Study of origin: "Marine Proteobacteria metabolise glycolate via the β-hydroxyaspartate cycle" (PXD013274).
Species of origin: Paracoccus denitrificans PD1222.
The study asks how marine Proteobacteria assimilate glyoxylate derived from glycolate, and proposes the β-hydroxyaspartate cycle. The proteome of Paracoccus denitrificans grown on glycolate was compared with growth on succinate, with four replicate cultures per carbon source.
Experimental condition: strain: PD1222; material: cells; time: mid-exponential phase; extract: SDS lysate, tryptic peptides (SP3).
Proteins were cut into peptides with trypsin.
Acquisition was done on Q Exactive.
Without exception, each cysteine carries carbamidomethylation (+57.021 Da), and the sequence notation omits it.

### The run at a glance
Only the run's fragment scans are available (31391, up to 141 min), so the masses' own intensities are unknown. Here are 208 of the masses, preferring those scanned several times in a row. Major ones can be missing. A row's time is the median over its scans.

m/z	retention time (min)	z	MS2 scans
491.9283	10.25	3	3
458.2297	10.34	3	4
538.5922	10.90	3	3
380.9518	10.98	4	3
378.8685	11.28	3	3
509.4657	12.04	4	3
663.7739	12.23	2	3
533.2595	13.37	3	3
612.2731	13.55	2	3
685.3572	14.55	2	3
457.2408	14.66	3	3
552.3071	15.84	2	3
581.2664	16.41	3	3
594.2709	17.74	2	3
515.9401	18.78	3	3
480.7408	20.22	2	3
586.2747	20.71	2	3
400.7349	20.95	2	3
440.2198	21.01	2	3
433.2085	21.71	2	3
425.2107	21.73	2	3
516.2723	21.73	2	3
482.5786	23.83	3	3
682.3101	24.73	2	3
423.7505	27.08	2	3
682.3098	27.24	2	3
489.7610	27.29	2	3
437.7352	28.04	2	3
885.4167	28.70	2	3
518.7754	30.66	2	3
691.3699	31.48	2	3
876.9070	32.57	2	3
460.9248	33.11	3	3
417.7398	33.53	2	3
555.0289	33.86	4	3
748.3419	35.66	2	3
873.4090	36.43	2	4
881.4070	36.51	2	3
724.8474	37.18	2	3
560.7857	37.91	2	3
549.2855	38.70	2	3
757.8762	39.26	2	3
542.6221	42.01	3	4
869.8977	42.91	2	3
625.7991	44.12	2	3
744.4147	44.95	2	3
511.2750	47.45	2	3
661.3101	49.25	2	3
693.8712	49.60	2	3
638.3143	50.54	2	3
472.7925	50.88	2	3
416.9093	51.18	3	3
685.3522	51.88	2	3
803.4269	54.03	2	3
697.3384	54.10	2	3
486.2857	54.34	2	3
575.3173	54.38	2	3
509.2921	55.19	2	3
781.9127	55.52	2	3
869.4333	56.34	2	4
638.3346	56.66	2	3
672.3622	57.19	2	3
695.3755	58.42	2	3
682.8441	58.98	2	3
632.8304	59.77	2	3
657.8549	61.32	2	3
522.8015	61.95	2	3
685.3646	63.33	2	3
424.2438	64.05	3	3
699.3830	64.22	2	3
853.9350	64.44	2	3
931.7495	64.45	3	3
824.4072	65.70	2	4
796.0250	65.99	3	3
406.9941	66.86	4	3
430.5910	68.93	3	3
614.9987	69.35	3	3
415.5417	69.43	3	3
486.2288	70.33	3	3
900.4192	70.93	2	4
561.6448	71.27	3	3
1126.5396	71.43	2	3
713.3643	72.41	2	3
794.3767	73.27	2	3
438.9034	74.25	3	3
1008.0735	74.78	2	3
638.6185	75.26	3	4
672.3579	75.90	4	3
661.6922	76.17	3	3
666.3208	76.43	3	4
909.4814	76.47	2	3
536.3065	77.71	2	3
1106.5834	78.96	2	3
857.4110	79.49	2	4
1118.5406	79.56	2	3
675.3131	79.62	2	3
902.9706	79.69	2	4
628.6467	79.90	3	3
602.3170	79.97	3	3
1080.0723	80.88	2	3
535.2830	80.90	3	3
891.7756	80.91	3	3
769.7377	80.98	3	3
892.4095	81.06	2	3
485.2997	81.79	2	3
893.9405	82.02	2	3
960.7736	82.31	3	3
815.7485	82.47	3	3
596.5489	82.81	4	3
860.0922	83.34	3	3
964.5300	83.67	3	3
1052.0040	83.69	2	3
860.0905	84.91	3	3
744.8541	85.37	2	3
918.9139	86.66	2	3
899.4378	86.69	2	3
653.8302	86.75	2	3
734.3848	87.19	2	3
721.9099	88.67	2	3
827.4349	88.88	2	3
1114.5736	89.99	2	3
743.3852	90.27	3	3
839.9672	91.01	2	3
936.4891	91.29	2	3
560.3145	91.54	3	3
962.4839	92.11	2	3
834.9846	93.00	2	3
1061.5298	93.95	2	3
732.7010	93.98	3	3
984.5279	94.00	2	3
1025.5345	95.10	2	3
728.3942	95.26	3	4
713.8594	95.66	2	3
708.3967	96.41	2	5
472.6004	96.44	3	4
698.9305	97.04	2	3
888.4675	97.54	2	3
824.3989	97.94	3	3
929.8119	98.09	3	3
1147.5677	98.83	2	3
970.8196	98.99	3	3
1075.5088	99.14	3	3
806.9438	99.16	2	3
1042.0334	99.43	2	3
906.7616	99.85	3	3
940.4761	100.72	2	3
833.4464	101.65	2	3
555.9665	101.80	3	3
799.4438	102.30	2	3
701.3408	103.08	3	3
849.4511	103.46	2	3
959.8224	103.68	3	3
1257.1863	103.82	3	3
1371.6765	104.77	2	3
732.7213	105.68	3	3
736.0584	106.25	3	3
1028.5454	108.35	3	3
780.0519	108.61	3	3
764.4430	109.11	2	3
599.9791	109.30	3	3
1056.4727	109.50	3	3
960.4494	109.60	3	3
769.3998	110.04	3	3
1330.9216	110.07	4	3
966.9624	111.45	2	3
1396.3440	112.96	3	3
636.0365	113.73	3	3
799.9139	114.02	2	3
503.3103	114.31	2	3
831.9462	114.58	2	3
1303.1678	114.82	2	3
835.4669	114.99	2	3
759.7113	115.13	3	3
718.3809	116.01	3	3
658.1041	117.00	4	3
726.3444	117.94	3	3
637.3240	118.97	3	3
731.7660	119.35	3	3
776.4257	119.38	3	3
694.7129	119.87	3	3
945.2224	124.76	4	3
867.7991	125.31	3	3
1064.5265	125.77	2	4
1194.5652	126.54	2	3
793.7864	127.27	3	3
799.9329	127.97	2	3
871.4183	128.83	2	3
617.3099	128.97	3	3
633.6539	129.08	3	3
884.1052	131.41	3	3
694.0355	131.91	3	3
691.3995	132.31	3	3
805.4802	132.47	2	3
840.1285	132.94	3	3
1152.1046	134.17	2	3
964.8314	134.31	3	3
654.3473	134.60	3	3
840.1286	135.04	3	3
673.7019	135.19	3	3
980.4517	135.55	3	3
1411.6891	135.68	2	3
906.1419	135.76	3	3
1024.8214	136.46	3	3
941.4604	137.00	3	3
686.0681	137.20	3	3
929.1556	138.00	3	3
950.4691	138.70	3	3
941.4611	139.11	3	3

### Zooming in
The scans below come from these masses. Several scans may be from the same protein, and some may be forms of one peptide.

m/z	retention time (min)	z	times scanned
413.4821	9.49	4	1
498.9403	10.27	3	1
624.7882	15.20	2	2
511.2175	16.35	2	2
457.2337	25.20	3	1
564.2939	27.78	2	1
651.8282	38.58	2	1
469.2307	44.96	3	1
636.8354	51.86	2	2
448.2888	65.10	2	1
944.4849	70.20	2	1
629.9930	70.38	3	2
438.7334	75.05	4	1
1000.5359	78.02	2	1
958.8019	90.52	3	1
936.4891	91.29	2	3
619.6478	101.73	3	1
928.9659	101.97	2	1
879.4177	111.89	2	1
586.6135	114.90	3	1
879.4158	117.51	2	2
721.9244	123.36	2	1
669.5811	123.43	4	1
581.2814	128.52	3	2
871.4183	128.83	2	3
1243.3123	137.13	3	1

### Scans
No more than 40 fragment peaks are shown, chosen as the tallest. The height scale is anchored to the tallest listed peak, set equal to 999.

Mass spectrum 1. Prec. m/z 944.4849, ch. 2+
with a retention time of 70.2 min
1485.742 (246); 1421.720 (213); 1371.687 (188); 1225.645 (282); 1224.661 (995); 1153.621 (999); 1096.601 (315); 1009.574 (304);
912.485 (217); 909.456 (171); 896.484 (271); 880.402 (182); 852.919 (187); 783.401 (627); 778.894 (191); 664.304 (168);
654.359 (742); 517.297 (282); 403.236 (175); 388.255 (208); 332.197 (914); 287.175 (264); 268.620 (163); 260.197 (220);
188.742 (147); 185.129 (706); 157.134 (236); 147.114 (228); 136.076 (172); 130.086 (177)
Fragment ions:
* 147.114 = y1 +K
* 260.197 = y2 +I
* 388.255 = y3 +Q
* 517.297 = y4 +E
* 654.359 = y5 +H
* 783.401 = y6 +E
* 896.484 = y7 +I
* 1009.574 = y8 +L
* 1096.601 = y9 +S
* 1153.621 = y10 +G
* 1224.661 = y11 +A
* 1485.742 = y13 +NM[+15.9949]
* 778.894 = y14++ +A
* 185.129 = b2 +AL
* 332.197 = b3 +F
* 403.236 = b4 +A
* 664.304 = b6 +NM[+15.9949]
* 1371.687 = b13
* 130.086 = y1-NH3
* 157.134 = a2
* 912.485 = p-CH4SO++
Call: ALFANM[+15.9949]AGSLIEHEQIK 0.99

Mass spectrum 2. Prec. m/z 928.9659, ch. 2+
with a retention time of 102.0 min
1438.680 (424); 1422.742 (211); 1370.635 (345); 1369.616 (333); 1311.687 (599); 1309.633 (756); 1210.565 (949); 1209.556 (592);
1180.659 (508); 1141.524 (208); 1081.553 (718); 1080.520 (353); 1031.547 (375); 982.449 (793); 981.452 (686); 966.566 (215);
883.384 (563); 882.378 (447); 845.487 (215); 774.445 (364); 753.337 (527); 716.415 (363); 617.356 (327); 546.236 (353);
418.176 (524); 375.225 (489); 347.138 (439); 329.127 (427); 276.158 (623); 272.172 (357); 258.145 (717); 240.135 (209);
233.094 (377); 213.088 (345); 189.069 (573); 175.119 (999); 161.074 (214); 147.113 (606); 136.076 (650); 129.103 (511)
Fragment ions:
* 147.113 = y1 +K
* 276.158 = y2 +E
* 375.225 = y3 +V
* 617.356 = y5 +EL
* 716.415 = y6 +V
* 966.566 = y8 +HI
* 1180.659 = y10 +VD
* 1311.687 = y11 +M
* 233.094 = b2 +MT
* 347.138 = b3 +N
* 418.176 = b4 +A
* 546.236 = b5 +Q
* 1141.524 = b10
* 1369.616 = b12 +VE
* 129.103 = y1-H2O
* 258.145 = y2-H2O
* 1422.742 = y12-NH3
* 329.127 = b3-H2O
Call: MTNAQMVDHIVELVEK 0.99
Probably co-isolated: GMETEVEVVEGMQFDR, 2+, precursor 928.41. Ions: y1 175.119, b2 189.069, y6 753.337, y7 882.378, y8 981.452, y9 1080.520, y10 1209.556

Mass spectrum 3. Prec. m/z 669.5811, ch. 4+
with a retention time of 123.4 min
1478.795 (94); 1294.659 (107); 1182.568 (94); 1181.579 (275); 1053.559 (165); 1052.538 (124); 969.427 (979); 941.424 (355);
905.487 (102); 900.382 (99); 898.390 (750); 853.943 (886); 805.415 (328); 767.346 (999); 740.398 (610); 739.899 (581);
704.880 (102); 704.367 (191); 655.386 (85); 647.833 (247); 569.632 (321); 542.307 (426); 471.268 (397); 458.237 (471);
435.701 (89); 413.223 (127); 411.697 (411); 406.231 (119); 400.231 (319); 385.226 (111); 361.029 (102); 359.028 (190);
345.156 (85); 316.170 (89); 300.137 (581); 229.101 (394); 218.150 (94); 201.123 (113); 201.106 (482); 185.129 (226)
Fragment ions:
* 218.150 = y2 +AK
* 406.231 = y4 +TS
* 1052.538 = y9
* 1181.579 = y10 +E
* 1294.659 = y11 +I
* 647.833 = y11++
* 1478.795 = y13 +AI
* 739.899 = y13++
* 805.415 = y14++ +M
* 853.943 = y15++ +P
* 569.632 = y15+++
* 767.346 = b7
* 898.390 = b8 +M
* 969.427 = b9 +A
* 201.123 = y2-NH3
* 941.424 = a9
* 185.129 = int(AI)
* 201.106 = int(PM-CO)
* 229.101 = int(PM)
* 300.137 = int(MAP)
* 316.170 = int(MAI)
* 413.223 = int(PMAI)
* 740.398 = y13++ isotope
Call: AGFRYGDMAPMAIIEFVERDTSAK 0.90

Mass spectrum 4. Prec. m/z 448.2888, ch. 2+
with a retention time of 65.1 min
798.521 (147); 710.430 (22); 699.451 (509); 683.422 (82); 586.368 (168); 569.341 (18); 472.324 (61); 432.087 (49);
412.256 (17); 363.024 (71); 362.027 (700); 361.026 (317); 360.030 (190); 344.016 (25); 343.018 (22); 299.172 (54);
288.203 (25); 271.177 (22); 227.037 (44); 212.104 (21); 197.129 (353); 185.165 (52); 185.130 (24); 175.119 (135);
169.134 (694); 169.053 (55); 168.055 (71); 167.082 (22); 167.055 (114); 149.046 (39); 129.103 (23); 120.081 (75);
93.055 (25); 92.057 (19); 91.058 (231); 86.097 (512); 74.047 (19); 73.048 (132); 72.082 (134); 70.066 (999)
Fragment ions:
* 175.119 = y1 +R
* 288.203 = y2 +L
* 472.324 = y4 +AI
* 586.368 = y5 +N
* 699.451 = y6 +L
* 798.521 = y7 +V
* 197.129 = b2 +PV
* 271.177 = y2-NH3
* 569.341 = y5-NH3
* 169.134 = a2
* 185.130 = int(AI)
* 299.172 = int(LNA)
* 412.256 = int(LNAI)
* 70.066 = imm. P
* 72.082 = imm. V
* 86.097 = imm. L/I
Call: PVLNAILR 0.99

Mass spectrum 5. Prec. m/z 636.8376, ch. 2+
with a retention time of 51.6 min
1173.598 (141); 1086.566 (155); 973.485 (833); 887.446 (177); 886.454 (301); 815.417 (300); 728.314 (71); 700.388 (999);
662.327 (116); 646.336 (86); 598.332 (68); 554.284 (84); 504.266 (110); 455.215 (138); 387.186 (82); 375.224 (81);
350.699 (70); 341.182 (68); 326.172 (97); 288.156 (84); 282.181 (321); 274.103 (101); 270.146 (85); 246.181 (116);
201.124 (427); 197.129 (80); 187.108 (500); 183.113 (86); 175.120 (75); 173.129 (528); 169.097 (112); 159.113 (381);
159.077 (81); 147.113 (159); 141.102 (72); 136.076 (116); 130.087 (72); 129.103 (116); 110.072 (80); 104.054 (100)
Fragment ions:
* 147.113 = y1 +K
* 246.181 = y2 +V
* 375.224 = y3 +E
* 504.266 = y4 +E
* 700.388 = y6 +PV
* 350.699 = y6++
* 815.417 = y7 +D
* 886.454 = y8 +A
* 973.485 = y9 +S
* 1086.566 = y10 +L
* 1173.598 = y11 +S
* 187.108 = b2 +VS
* 129.103 = y1-H2O
* 130.087 = y1-NH3
* 169.097 = b2-H2O
* 282.181 = b3-H2O
* 159.113 = a2
* 159.077 = int(SA)
* 173.129 = int(SL-CO)
* 183.113 = int(SL-H2O)
* 197.129 = int(PV)
* 201.124 = int(SL)
* 270.146 = int(SLS-H2O)
* 274.103 = int(SAD)
* 288.156 = int(SLS)
* 326.172 = int(PVE)
* 387.186 = int(LSAD)
* 455.215 = int(PVEE)
* 554.284 = int(PVEEV)
Call: VSLSADPVEEVK 0.99

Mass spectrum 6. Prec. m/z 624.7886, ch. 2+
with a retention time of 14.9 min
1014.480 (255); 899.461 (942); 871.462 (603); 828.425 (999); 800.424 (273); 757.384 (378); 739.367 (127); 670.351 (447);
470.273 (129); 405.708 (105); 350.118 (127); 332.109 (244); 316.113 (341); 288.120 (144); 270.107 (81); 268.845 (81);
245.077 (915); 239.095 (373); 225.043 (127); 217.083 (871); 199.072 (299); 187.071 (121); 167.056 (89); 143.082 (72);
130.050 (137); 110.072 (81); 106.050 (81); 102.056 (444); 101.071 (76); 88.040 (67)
Fragment ions:
* 106.050 = y1 +S
* 350.118 = y3 +DE
* 470.273 = b4
* 670.351 = b6 +AE
* 757.384 = b7 +S
* 828.425 = b8 +A
* 899.461 = b9 +A
* 1014.480 = b10 +D
* 88.040 = y1-H2O
* 217.083 = y2-H2O
* 332.109 = y3-H2O
* 739.367 = b7-H2O
* 405.708 = b8-H2O++
* 800.424 = a8
* 871.462 = a9
* 143.082 = int(AA)
* 187.071 = int(AD)
* 245.077 = int(DE)
* 270.107 = int(AES-H2O)
* 288.120 = int(AES)
* 316.113 = int(ADE)
* 102.056 = imm. E
Call: ARLEAESAADES 0.99

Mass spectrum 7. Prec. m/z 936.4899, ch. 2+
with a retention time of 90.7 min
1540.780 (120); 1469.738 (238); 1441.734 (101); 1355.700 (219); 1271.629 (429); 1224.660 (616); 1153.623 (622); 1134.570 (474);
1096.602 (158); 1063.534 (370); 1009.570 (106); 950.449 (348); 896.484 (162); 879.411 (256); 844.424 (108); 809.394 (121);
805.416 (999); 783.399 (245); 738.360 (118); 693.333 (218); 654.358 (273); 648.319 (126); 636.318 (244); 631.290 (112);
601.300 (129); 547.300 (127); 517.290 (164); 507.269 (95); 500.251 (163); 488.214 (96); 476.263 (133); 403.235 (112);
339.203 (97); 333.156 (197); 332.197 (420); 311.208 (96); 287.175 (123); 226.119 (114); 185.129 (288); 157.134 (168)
Relative to scan 1, the neutral mass is about 15.99 Da lighter. Shared peaks include that scan's b4, y5, y6, y7, y8, y9, y10 and y11. Moved by the same mass: scan 1's b6 to 648.319, y13 to 1469.738.
Fragment ions:
* 654.358 = y5
* 783.399 = y6 +E
* 896.484 = y7 +I
* 1009.570 = y8 +L
* 1096.602 = y9 +S
* 1153.623 = y10 +G
* 1224.660 = y11 +A
* 1469.738 = y13 +NM
* 1540.780 = y14 +A
* 844.424 = y15++ +F
* 185.129 = b2 +AL
* 332.197 = b3 +F
* 403.235 = b4 +A
* 648.319 = b6 +NM
* 500.251 = b5-NH3
* 631.290 = b6-NH3
* 157.134 = a2
* 333.156 = int(FAN)
Call: ALFANMAGSLIEHEQIK 0.99
Probably co-isolated: FDPAGLHALAWGEQGFR, 2+, precursor 936.46. Ions: b5 488.214, y4 507.269, b6 601.300, y6 693.333, b7 738.360, b8 809.394, y7 879.411, y8 950.449, y9 1063.534, y10 1134.570, y11 1271.629, y13 1441.734

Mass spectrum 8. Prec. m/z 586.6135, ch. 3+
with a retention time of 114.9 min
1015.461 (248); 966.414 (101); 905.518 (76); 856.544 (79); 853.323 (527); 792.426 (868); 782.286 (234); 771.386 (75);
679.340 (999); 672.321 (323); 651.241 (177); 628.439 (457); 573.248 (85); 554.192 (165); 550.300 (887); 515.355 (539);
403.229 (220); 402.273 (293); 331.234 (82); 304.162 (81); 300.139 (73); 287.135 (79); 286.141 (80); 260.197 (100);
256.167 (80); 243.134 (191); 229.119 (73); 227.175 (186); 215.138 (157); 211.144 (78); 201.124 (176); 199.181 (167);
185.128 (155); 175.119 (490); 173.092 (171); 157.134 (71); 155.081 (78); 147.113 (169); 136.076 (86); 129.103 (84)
Fragment ions:
* 175.119 = y1 +R
* 304.162 = y2 +E
* 403.229 = y3 +V
* 550.300 = y4 +F
* 679.340 = y5 +E
* 792.426 = y6 +I
* 905.518 = y7 +I
* 554.192 = b5
* 651.241 = b6 +P
* 782.286 = b7 +M
* 853.323 = b8 +A
* 966.414 = b9 +I
* 287.135 = y2-NH3
* 157.134 = int(AI-CO)
* 185.128 = int(AI)
* 199.181 = int(II-CO)
* 201.124 = int(VE-CO)
* 215.138 = int(IE-CO)
* 227.175 = int(II)
* 229.119 = int(VE)
* 243.134 = int(IE)
* 300.139 = int(APM)
* 136.076 = imm. Y
Call: YGDM[+15.9949]APMAIIEFVER 0.95
Probably co-isolated: AEDKEVVEDLILAAIK, 3+, precursor 586.00. Ions: y1 147.113, y2 260.197, y3 331.234, y4 402.273, y5 515.355, b5 573.248, y6 628.439, b6 672.321, b7 771.386, b9 1015.461

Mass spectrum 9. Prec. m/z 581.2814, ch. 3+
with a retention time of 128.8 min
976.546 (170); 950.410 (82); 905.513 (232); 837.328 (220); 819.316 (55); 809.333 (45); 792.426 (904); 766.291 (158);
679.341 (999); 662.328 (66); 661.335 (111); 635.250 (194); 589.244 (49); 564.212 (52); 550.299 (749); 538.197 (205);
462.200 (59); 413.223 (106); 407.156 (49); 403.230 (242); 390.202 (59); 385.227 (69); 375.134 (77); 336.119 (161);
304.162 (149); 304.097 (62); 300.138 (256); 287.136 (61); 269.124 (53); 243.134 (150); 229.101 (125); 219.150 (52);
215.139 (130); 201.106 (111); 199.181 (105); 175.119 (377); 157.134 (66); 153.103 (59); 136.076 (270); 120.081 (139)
Relative to scan 8, this peptide measures about 16.00 Da lighter. Shared peaks include that scan's y1, y2, y3, y4, y5, y6 and y7. Shifted by that mass: that scan's b5 to 538.197, b6 to 635.250, b7 to 766.291, b8 to 837.328, b9 to 950.410.
Fragment ions:
* 175.119 = y1 +R
* 304.162 = y2 +E
* 403.230 = y3 +V
* 550.299 = y4 +F
* 679.341 = y5 +E
* 792.426 = y6 +I
* 905.513 = y7 +I
* 976.546 = y8 +A
* 336.119 = b3 +YGD
* 538.197 = b5 +MA
* 635.250 = b6 +P
* 766.291 = b7 +M
* 837.328 = b8 +A
* 950.410 = b9 +I
* 287.136 = y2-NH3
* 661.335 = y5-H2O
* 819.316 = b8-H2O
* 809.333 = a8
* 201.106 = int(PM-CO)
* 215.139 = int(IE-CO)
* 229.101 = int(PM)
* 243.134 = int(IE)
* 300.138 = int(MAP)
* 304.097 = int(GDM)
* 375.134 = int(GDMA)
* 390.202 = int(IEF)
* 413.223 = int(PMAI)
* 120.081 = imm. F
* 136.076 = imm. Y
Call: YGDMAPMAIIEFVER 0.99

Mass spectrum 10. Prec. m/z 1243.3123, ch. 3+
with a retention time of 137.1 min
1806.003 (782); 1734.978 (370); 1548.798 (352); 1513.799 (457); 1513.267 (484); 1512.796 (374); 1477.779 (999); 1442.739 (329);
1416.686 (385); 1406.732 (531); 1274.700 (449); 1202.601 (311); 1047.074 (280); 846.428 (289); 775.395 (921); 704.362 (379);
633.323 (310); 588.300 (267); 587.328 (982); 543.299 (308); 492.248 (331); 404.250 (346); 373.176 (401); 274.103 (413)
Fragment ions:
* 404.250 = y4
* 1274.700 = y14
* 1734.978 = y18
* 1806.003 = y19 +A
* 1047.074 = y22++ +ATD
* 1512.796 = y31++
* 274.103 = b3 +ASD
* 373.176 = b4 +V
* 633.323 = b6 +FL
* 704.362 = b7 +A
* 775.395 = b8 +A
* 846.428 = b9 +A
Call: ASDVFLAAAAYQQLADATDAPIHLGITEAGGLTAGTVK 0.90

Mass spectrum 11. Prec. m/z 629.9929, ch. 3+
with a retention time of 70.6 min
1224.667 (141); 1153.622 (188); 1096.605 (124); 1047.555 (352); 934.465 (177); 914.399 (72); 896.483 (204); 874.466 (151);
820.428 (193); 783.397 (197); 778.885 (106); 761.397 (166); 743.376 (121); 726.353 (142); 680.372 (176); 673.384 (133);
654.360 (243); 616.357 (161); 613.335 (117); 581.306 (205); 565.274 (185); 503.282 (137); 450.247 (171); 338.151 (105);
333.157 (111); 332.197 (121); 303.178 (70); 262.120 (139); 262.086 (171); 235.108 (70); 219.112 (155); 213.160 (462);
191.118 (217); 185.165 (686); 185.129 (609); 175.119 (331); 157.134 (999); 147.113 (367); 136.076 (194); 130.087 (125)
Same neutral mass as scan 1, at another charge and at about the same time. Shared peaks include that scan's y1, y5, y6, y7, y9, y10, y11 and y14++.
Fragment ions:
* 147.113 = y1 +K
* 654.360 = y5
* 783.397 = y6 +E
* 896.483 = y7 +I
* 1096.605 = y9 +SL
* 1153.622 = y10 +G
* 1224.667 = y11 +A
* 743.376 = y13++ +NM[+15.9949]
* 778.885 = y14++ +A
* 185.129 = b2 +AL
* 332.197 = b3 +F
* 130.087 = y1-NH3
* 157.134 = a2
* 191.118 = int(FA-CO)
* 219.112 = int(FA)
* 262.086 = int(NM[+15.9949])
* 333.157 = int(FAN)
Call: ALFANM[+15.9949]AGSLIEHEQIK 0.99

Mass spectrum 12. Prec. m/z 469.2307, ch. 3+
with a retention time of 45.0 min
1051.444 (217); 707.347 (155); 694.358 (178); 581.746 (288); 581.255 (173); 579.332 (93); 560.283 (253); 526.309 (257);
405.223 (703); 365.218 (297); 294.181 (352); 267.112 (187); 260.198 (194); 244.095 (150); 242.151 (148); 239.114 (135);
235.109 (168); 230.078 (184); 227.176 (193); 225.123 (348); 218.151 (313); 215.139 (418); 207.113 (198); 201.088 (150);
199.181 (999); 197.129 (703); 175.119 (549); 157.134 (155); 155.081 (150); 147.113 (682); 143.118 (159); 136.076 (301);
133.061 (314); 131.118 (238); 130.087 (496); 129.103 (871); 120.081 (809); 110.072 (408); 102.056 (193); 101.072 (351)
Fragment ions:
* 147.113 = y1 +K
* 294.181 = y2 +F
* 560.283 = y4 +HE
* 707.347 = y5 +F
* 1051.444 = y8 +DND
* 227.176 = b2 +IL
* 129.103 = y1-H2O
* 130.087 = y1-NH3
* 581.255 = y9-H2O++
* 581.746 = y9-NH3++
* 199.181 = a2
* 101.072 = imm. Q
* 102.056 = imm. E
* 110.072 = imm. H
* 120.081 = imm. F
Call: ILQDNDFHEFK 0.99

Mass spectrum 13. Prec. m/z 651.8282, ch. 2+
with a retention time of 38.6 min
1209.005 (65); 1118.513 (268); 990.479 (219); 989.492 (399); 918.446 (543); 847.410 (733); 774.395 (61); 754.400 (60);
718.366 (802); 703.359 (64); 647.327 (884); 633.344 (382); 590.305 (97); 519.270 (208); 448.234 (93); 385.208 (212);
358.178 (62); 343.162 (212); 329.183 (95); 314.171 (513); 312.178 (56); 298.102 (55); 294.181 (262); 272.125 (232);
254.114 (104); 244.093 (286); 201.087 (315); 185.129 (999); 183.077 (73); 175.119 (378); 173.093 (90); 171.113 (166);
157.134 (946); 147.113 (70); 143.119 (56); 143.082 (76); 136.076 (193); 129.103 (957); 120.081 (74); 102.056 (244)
Fragment ions:
* 175.119 = y1 +R
* 448.234 = y3 +CL
* 519.270 = y4 +A
* 590.305 = y5 +A
* 647.327 = y6 +G
* 718.366 = y7 +A
* 847.410 = y8 +E
* 918.446 = y9 +A
* 989.492 = y10 +A
* 185.129 = b2 +AI
* 314.171 = b3 +E
* 385.208 = b4 +A
* 157.134 = a2
* 143.082 = int(AA)
* 173.093 = int(EA-CO)
* 183.077 = int(EA-H2O)
* 201.087 = int(EA)
* 254.114 = int(EAA-H2O)
* 272.125 = int(EAA)
* 343.162 = int(AAEA)
* 102.056 = imm. E
Call: AIEAAEAGAACLR 0.99

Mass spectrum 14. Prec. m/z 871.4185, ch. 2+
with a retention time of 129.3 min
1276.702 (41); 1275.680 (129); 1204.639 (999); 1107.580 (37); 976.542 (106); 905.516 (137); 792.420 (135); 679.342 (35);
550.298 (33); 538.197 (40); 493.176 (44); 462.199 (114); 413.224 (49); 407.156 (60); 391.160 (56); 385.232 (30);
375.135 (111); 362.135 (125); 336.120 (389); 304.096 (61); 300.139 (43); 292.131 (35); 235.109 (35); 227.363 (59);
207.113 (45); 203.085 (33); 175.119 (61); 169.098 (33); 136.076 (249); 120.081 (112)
Same neutral mass as scan 9, at another charge. The peaks in common include scan 9's b3, b5, y1, y4, y5, y6, y7 and y8.
Fragment ions:
* 175.119 = y1 +R
* 550.298 = y4 +FVE
* 679.342 = y5 +E
* 792.420 = y6 +I
* 905.516 = y7 +I
* 976.542 = y8 +A
* 1107.580 = y9 +M
* 1204.639 = y10 +P
* 1275.680 = y11 +A
* 336.120 = b3 +YGD
* 538.197 = b5 +MA
* 203.085 = b2-H2O
* 169.098 = int(AP)
* 300.139 = int(MAP)
* 304.096 = int(GDM)
* 375.135 = int(GDMA)
* 413.224 = int(PMAI)
* 120.081 = imm. F
* 136.076 = imm. Y
Call: YGDMAPMAIIEFVER 0.99

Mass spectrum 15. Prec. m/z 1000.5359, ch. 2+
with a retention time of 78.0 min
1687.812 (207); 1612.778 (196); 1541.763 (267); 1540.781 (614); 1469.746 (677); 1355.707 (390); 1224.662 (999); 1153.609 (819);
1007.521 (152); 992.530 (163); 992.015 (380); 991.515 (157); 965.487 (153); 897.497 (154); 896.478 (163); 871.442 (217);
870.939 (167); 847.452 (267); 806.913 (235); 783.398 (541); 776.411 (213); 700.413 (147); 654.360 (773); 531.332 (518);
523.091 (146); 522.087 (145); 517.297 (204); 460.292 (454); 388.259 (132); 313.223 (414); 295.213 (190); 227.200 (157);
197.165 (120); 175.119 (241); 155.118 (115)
Against scan 7, the neutral mass is about 128.09 Da heavier. Shared peaks include scan 7's y5, y6, y7, y10, y11, y13 and y14. Moved by the same mass: that scan's b2 to 313.223 (b3 here), b3 to 460.292 (b4 here), b4 to 531.332 (b5 here), b6 to 776.411 (b7 here).
Fragment ions:
* 388.259 = y3 +QIK
* 517.297 = y4 +E
* 654.360 = y5 +H
* 783.398 = y6 +E
* 896.478 = y7 +I
* 1153.609 = y10 +GSL
* 1224.662 = y11 +A
* 1355.707 = y12 +M
* 1469.746 = y13 +N
* 1540.781 = y14 +A
* 313.223 = b3 +KAL
* 460.292 = b4 +F
* 531.332 = b5 +A
* 776.411 = b7 +NM
* 847.452 = b8 +A
* 991.515 = b10 +GS
* 806.913 = b15++
* 870.939 = b16++ +Q
* 992.530 = y8-NH3
* 295.213 = b3-H2O
* 992.015 = p-NH3++
* 871.442 = b16++ isotope
Call: KALFANMAGSLIEHEQIK 0.99

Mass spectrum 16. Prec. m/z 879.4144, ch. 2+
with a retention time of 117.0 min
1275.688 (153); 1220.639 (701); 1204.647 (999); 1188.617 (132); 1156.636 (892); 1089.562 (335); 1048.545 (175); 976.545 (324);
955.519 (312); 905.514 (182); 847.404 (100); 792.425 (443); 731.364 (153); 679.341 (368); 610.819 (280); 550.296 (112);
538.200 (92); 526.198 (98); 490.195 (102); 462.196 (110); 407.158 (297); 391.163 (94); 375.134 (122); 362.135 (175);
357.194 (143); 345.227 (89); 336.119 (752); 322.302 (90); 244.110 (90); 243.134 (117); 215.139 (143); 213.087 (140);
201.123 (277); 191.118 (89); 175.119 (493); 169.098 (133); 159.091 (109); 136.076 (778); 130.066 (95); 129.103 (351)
Same neutral mass as scan 8, at another charge, but 2 min later. A modification may sit on another residue here, which would move the fragments between the two sites. The peaks in common include that scan's y1, y4, y5, y6 and y7.
Fragment ions:
* 175.119 = y1 +R
* 550.296 = y4 +FVE
* 679.341 = y5 +E
* 792.425 = y6 +I
* 905.514 = y7 +I
* 976.545 = y8 +A
* 1220.639 = y10 +PM[+15.9949]
* 610.819 = y10++
* 336.119 = b3 +YGD
* 538.200 = b5 +MA
* 1156.636 = y10-CH4SO
* 169.098 = int(AP)
* 215.139 = int(IE-CO)
* 243.134 = int(IE)
* 375.134 = int(GDMA)
* 136.076 = imm. Y
Call: YGDMAPM[+15.9949]AIIEFVER 0.95 / YGDM[+15.9949]APMAIIEFVER 0.05
The fragments leave the site open.

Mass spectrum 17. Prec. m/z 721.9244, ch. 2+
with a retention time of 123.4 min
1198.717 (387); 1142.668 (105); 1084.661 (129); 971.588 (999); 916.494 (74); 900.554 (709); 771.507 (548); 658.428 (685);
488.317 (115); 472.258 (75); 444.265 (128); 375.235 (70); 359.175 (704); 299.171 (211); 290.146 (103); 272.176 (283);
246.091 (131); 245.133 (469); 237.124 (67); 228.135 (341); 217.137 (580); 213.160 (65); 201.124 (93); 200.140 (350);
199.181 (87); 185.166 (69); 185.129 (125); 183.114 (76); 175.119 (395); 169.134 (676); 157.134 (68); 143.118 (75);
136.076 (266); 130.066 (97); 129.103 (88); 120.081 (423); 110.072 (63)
Fragment ions:
* 175.119 = y1 +R
* 375.235 = y3 +SL
* 488.317 = y4 +I
* 658.428 = y6 +GL
* 771.507 = y7 +L
* 900.554 = y8 +E
* 971.588 = y9 +A
* 1084.661 = y10 +L
* 1198.717 = y11 +N
* 245.133 = b2 +LM
* 359.175 = b3 +N
* 472.258 = b4 +L
* 217.137 = a2
* 444.265 = a4
* 157.134 = int(LA-CO)
* 183.114 = int(IS-H2O)
* 185.129 = int(LA)
* 200.140 = int(NL-CO)
* 201.124 = int(IS)
* 228.135 = int(NL)
* 246.091 = int(MN)
* 299.171 = int(NLA)
Call: LMNLAELGLISLR 0.99

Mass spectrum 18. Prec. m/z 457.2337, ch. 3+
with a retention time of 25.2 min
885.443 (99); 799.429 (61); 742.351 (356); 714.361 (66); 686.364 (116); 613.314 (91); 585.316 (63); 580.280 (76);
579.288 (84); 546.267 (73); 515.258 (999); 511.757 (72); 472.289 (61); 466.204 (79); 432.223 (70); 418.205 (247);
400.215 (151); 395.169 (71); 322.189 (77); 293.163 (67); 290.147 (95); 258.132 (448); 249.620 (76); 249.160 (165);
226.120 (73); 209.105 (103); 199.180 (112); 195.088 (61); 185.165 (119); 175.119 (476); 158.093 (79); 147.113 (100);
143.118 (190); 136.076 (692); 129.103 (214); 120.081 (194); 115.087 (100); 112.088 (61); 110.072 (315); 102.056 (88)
Fragment ions:
* 175.119 = y1 +R
* 290.147 = y2 +D
* 418.205 = y3 +Q
* 515.258 = y4 +P
* 258.132 = y4++
* 885.443 = y8
* 511.757 = y9++ +H
* 613.314 = b6
* 742.351 = b7 +E
* 158.093 = y1-NH3
* 249.620 = y4-NH3++
* 249.160 = a2
* 585.316 = a6
* 714.361 = a7
* 195.088 = int(HG)
* 209.105 = int(AH)
* 226.120 = int(PQ)
* 322.189 = int(LAH)
* 395.169 = int(HGAE)
* 102.056 = imm. E
* 110.072 = imm. H
* 112.088 = imm. R-NH3
* 136.076 = imm. Y
Call: YLAHGAELPQDR 0.99

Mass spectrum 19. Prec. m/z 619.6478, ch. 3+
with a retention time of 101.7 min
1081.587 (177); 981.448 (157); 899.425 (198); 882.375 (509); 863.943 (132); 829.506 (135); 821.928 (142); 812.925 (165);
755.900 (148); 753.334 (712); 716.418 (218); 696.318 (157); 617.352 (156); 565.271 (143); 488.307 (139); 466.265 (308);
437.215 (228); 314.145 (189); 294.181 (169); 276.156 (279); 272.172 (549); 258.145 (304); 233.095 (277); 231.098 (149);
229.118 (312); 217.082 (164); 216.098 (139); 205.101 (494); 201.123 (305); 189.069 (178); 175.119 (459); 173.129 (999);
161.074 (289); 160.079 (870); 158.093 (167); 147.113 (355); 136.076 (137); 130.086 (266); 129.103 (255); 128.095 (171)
Same neutral mass as scan 2, at another charge and at about the same time. Shared peaks include scan 2's b2, y1, y2, y5 and y6.
Fragment ions:
* 147.113 = y1 +K
* 276.156 = y2 +E
* 488.307 = y4 +LV
* 617.352 = y5 +E
* 716.418 = y6 +V
* 829.506 = y7 +I
* 1081.587 = y9 +DH
* 755.900 = y13++
* 812.925 = y14++ +N
* 233.095 = b2 +MT
* 129.103 = y1-H2O
* 130.086 = y1-NH3
* 258.145 = y2-H2O
* 205.101 = a2
* 314.145 = int(NAQ)
Call: MTNAQMVDHIVELVEK 0.99
Probably co-isolated: GMETEVEVVEGMQFDR, 3+, precursor 619.28. Ions: y1 175.119, b2 189.069, y3 437.215, y4 565.271, y5 696.318, y6 753.334, y7 882.375, y8 981.448

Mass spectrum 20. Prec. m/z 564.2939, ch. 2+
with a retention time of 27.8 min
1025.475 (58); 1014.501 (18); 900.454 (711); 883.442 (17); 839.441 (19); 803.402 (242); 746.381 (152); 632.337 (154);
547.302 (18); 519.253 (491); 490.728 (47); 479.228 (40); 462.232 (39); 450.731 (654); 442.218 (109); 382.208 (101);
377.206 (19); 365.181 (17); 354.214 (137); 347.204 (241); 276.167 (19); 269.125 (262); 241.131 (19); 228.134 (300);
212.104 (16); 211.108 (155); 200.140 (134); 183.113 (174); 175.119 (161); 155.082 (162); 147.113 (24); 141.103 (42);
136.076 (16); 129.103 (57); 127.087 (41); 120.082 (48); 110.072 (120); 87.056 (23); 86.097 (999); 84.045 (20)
Fragment ions:
* 175.119 = y1 +R
* 276.167 = y2 +T
* 347.204 = y3 +A
* 462.232 = y4 +D
* 519.253 = y5 +G
* 632.337 = y6 +I
* 746.381 = y7 +N
* 803.402 = y8 +G
* 900.454 = y9 +P
* 450.731 = y9++
* 1014.501 = y10 +N
* 228.134 = b2 +IN
* 382.208 = b4 +PG
* 442.218 = y9-NH3++
* 211.108 = b2-NH3
* 365.181 = b4-NH3
* 479.228 = b5-NH3
* 200.140 = a2
* 354.214 = a4
* 127.087 = int(PG-CO)
* 155.082 = int(PG)
* 212.104 = int(NP)
* 269.125 = int(NPG)
* 86.097 = imm. L/I
* 87.056 = imm. N
Call: INPGNIGDATR 0.99

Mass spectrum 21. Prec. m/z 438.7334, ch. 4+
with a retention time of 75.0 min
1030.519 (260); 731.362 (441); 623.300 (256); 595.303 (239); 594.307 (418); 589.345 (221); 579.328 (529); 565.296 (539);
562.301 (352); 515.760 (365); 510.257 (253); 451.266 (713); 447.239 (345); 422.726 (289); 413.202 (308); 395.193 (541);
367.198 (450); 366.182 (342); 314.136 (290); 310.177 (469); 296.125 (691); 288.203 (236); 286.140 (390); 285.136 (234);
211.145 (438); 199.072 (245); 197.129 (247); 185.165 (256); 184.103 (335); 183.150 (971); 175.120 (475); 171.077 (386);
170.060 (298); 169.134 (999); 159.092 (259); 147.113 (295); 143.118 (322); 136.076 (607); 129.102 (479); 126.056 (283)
Fragment ions:
* 147.113 = y1 +K
* 310.177 = y2 +Y
* 447.239 = y3 +H
* 594.307 = y4 +F
* 731.362 = y5 +H
* 366.182 = y5++
* 422.726 = y6++ +I
* 1030.519 = y8 +AD
* 515.760 = y8++
* 565.296 = y9++ +V
* 314.136 = b3 +ESP
* 413.202 = b4 +V
* 510.257 = b5 +P
* 129.102 = y1-H2O
* 199.072 = b2-H2O
* 296.125 = b3-H2O
* 395.193 = b4-H2O
* 286.140 = a3
* 169.134 = int(PV-CO)
* 183.150 = int(PI-CO)
* 197.129 = int(PV)
* 211.145 = int(PI)
* 285.136 = int(HF)
* 136.076 = imm. Y
Call: ESPVPIVADIHFHYK 0.99

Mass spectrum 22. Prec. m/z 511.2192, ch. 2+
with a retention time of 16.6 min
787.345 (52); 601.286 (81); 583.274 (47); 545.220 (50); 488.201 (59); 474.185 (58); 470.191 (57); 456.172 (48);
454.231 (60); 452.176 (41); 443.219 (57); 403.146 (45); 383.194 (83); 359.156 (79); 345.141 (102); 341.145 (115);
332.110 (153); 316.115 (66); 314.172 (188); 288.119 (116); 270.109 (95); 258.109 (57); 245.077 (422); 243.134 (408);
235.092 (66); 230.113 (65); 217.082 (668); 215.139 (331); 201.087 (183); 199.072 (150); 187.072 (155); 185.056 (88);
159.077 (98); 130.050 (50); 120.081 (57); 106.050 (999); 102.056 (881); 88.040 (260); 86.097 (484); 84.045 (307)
Compared with scan 6, the neutral mass is about 227.14 Da lighter. Recurring here: that scan's y1. Moved by the same mass: scan 6's b4 to 243.134 (b2 here), b6 to 443.219 (b4 here), b8 to 601.286 (b6 here), b10 to 787.345 (b8 here).
Fragment ions:
* 106.050 = y1 +S
* 235.092 = y2 +E
* 243.134 = b2 +LE
* 314.172 = b3 +A
* 443.219 = b4 +E
* 601.286 = b6 +SA
* 787.345 = b8 +AD
* 88.040 = y1-H2O
* 217.082 = y2-H2O
* 332.110 = y3-H2O
* 403.146 = y4-H2O
* 474.185 = y5-H2O
* 583.274 = b6-H2O
* 215.139 = a2
* 159.077 = int(SA)
* 187.072 = int(AD)
* 201.087 = int(EA)
* 230.113 = int(SAA)
* 245.077 = int(DE)
* 258.109 = int(AAD)
* 270.109 = int(AES-H2O)
* 288.119 = int(AES)
* 316.115 = int(ADE)
* 345.141 = int(SAAD)
* 359.156 = int(AESA)
* 84.045 = imm. E-H2O
* 86.097 = imm. L/I
* 102.056 = imm. E
Call: LEAESAADES 0.99

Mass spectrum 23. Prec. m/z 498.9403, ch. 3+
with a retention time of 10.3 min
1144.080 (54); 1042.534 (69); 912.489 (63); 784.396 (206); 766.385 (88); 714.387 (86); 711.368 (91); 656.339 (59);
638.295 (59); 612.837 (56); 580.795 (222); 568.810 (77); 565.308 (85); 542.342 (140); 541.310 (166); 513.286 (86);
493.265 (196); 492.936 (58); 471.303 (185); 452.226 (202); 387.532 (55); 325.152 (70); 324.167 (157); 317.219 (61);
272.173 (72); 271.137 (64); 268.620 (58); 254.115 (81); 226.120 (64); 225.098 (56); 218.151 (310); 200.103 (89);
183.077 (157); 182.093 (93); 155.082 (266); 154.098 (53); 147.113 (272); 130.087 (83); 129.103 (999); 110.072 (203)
Fragment ions:
* 147.113 = y1 +K
* 218.151 = y2 +A
* 317.219 = y3 +V
* 541.310 = y5 +SH
* 656.339 = y6 +D
* 784.396 = y7 +Q
* 912.489 = y8 +K
* 513.286 = y9++ +L
* 612.837 = y11++ +AQ
* 200.103 = b2 +QA
* 271.137 = b3 +A
* 129.103 = y1-H2O
* 130.087 = y1-NH3
* 766.385 = y7-H2O
* 568.810 = y10-NH3++
* 182.093 = b2-H2O
* 183.077 = b2-NH3
* 254.115 = b3-NH3
* 324.167 = b4-H2O
* 325.152 = b4-NH3
* 452.226 = b5-H2O
* 565.308 = b6-H2O
* 580.795 = b11-H2O++
* 492.936 = p-H2O+++
* 493.265 = p-NH3+++
* 225.098 = int(SH)
* 110.072 = imm. H
Call: QAAAQLKQDSHVAK 0.99

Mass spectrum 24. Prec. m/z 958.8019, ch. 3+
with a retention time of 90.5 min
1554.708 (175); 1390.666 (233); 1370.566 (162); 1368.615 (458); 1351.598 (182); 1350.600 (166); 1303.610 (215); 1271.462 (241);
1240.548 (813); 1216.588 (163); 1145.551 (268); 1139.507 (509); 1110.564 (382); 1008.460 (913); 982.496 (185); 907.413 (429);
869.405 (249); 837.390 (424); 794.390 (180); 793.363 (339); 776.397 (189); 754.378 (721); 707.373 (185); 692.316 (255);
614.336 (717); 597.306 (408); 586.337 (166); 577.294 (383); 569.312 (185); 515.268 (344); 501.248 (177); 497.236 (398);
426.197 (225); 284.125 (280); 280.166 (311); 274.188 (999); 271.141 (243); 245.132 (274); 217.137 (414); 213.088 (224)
Fragment ions:
* 274.188 = y2 +VR
* 577.294 = y5 +TSD
* 692.316 = y6 +D
* 793.363 = y7 +T
* 907.413 = y8 +N
* 1008.460 = y9 +T
* 1139.507 = y10 +M
* 1240.548 = y11 +T
* 1368.615 = y12 +Q
* 1554.708 = y14 +SV
* 245.132 = b2 +IM
* 515.268 = b5 +VGN
* 614.336 = b6 +V
* 1110.564 = b12
* 1350.600 = y12-H2O
* 597.306 = b6-NH3
* 217.137 = a2
* 586.337 = a6
* 271.141 = int(VGN)
* 284.125 = int(DAP)
* 426.197 = int(PVGGD)
* 497.236 = int(PVGGDA)
* 1351.598 = y12-H2O isotope
Call: IMVGNVPVGGDAPISVQTMTNTDTSDVR 0.99
Probably co-isolated: LMPDASSAYIDPFYAEK, 2+, precursor 959.45. Ions: y6 754.378, y7 869.405, y8 982.496, y9 1145.551, y10 1216.588

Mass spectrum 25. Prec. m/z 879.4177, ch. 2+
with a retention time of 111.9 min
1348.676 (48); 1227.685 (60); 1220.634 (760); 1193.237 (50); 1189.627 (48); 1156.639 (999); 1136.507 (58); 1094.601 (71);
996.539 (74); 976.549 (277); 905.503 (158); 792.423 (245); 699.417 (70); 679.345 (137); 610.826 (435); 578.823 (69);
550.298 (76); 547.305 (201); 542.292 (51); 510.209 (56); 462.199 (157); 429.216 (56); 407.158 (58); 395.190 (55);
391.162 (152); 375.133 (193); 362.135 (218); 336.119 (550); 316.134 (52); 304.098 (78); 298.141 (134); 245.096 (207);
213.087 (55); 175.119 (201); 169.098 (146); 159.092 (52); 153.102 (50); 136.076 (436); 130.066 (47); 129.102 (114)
Same neutral mass as scan 8, in a different charge state, but 3 min earlier. A modification may sit on another residue here, which would move the fragments between the two sites. The peaks in common include scan 8's y1, y4, y5, y6 and y7.
Fragment ions:
* 175.119 = y1 +R
* 550.298 = y4 +FVE
* 679.345 = y5 +E
* 792.423 = y6 +I
* 905.503 = y7 +I
* 976.549 = y8 +A
* 1220.634 = y10 +PM[+15.9949]
* 610.826 = y10++
* 336.119 = b3 +YGD
* 1156.639 = y10-CH4SO
* 578.823 = y10-CH4SO++
* 169.098 = int(AP)
* 245.096 = int(PM[+15.9949])
* 304.098 = int(GDM)
* 316.134 = int(APM[+15.9949])
* 375.133 = int(GDMA)
* 429.216 = int(PM[+15.9949]AI)
* 136.076 = imm. Y
Call: YGDMAPM[+15.9949]AIIEFVER 0.99

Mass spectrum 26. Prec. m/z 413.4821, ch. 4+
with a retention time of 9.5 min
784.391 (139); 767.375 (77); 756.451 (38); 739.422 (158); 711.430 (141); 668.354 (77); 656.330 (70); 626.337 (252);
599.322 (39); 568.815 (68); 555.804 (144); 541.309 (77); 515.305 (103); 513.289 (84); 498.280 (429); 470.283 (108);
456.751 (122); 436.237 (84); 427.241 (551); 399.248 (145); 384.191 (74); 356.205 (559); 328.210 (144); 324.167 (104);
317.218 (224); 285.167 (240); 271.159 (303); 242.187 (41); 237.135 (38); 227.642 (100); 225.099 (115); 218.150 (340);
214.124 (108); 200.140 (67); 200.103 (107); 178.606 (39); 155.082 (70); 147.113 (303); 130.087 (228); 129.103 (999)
Against scan 23, this peptide measures about 156.10 Da heavier. The peaks in common include that scan's y1, y2, y3, y5, y6, y7 and y9++. Shifted by that mass: that scan's b2 to 356.205 (b3 here), b3 to 427.241 (b4 here).
Fragment ions:
* 147.113 = y1 +K
* 218.150 = y2 +A
* 317.218 = y3 +V
* 227.642 = y4++ +H
* 541.309 = y5 +S
* 271.159 = y5++
* 656.330 = y6 +D
* 784.391 = y7 +Q
* 456.751 = y8++ +K
* 513.289 = y9++ +L
* 285.167 = b2 +RQ
* 356.205 = b3 +A
* 178.606 = b3++
* 427.241 = b4 +A
* 214.124 = b4++
* 498.280 = b5 +A
* 626.337 = b6 +Q
* 739.422 = b7 +L
* 555.804 = b10++ +KQD
* 599.322 = b11++ +S
* 129.103 = y1-H2O
* 130.087 = y1-NH3
* 200.140 = y2-H2O
* 767.375 = y7-NH3
* 384.191 = y7-NH3++
* 328.210 = a3
* 399.248 = a4
* 470.283 = a5
* 711.430 = a7
* 200.103 = int(QA)
* 225.099 = int(SH)
* 237.135 = int(HV)
* 242.187 = int(LK)
* 324.167 = int(SHV)
Call: RQAAAQLKQDSHVAK 0.99

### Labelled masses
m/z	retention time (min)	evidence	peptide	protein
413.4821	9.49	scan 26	RQAAAQLKQDSHVAK	rplQ
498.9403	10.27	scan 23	QAAAQLKQDSHVAK	rplQ
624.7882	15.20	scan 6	ARLEAESAADES	rplQ
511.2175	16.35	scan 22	LEAESAADES	rplQ
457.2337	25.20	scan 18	YLAHGAELPQDR	Heme chaperone HemW (A1AXY6)
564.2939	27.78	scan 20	INPGNIGDATR	ispG
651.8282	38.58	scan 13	AIEAAEAGAACLR	ispG
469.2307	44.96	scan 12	ILQDNDFHEFK	ispG
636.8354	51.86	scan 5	VSLSADPVEEVK	ispG
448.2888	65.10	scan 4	PVLNAILR	Heme chaperone HemW (A1AXY6)
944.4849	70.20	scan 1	ALFANM[+15.9949]AGSLIEHEQIK	rplQ
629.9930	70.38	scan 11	ALFANM[+15.9949]AGSLIEHEQIK	rplQ
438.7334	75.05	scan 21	ESPVPIVADIHFHYK	ispG
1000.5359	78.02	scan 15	KALFANMAGSLIEHEQIK	rplQ
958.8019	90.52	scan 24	IMVGNVPVGGDAPISVQTMTNTDTSDVR	ispG
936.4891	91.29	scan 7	ALFANMAGSLIEHEQIK	rplQ
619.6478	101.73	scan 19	MTNAQMVDHIVELVEK	ispG
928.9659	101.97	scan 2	MTNAQMVDHIVELVEK	ispG
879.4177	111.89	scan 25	YGDMAPM[+15.9949]AIIEFVER	rplQ
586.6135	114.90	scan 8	YGDM[+15.9949]APMAIIEFVER	rplQ
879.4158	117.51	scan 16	YGDMAPM[+15.9949]AIIEFVER (site uncertain)	rplQ
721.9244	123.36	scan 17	LMNLAELGLISLR	Heme chaperone HemW (A1AXY6)
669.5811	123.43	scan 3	AGFRYGDMAPMAIIEFVERDTSAK	rplQ
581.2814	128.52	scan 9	YGDMAPMAIIEFVER	rplQ
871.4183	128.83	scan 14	YGDMAPMAIIEFVER	rplQ
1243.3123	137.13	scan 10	ASDVFLAAAAYQQLADATDAPIHLGITEAGGLTAGTVK	ispG

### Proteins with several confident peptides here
- Scans 1, 3, 6, 7, 8, 9, 11, 14, 15, 16, 22, 23, 25 and 26: 8 peptides of Large ribosomal subunit protein bL17 (rplQ, A1B053). These scans cover residues 18-35, 64-78, 100-123 and 129-140 of its 140 residues.
- Scans 2, 5, 10, 12, 13, 19, 20, 21 and 24: 8 peptides of 4-hydroxy-3-methylbut-2-en-1-yl diphosphate synthase (flavodoxin) (ispG, A1B323). These scans cover residues 20-47, 83-97, 99-122, 172-182, 187-224, 243-254 and 345-360 of its 374 residues.
- Scans 4, 17 and 18: 3 peptides of Heme chaperone HemW (Pden_0013, A1AXY6). These scans cover residues 347-371 and 383-390 of its 394 residues.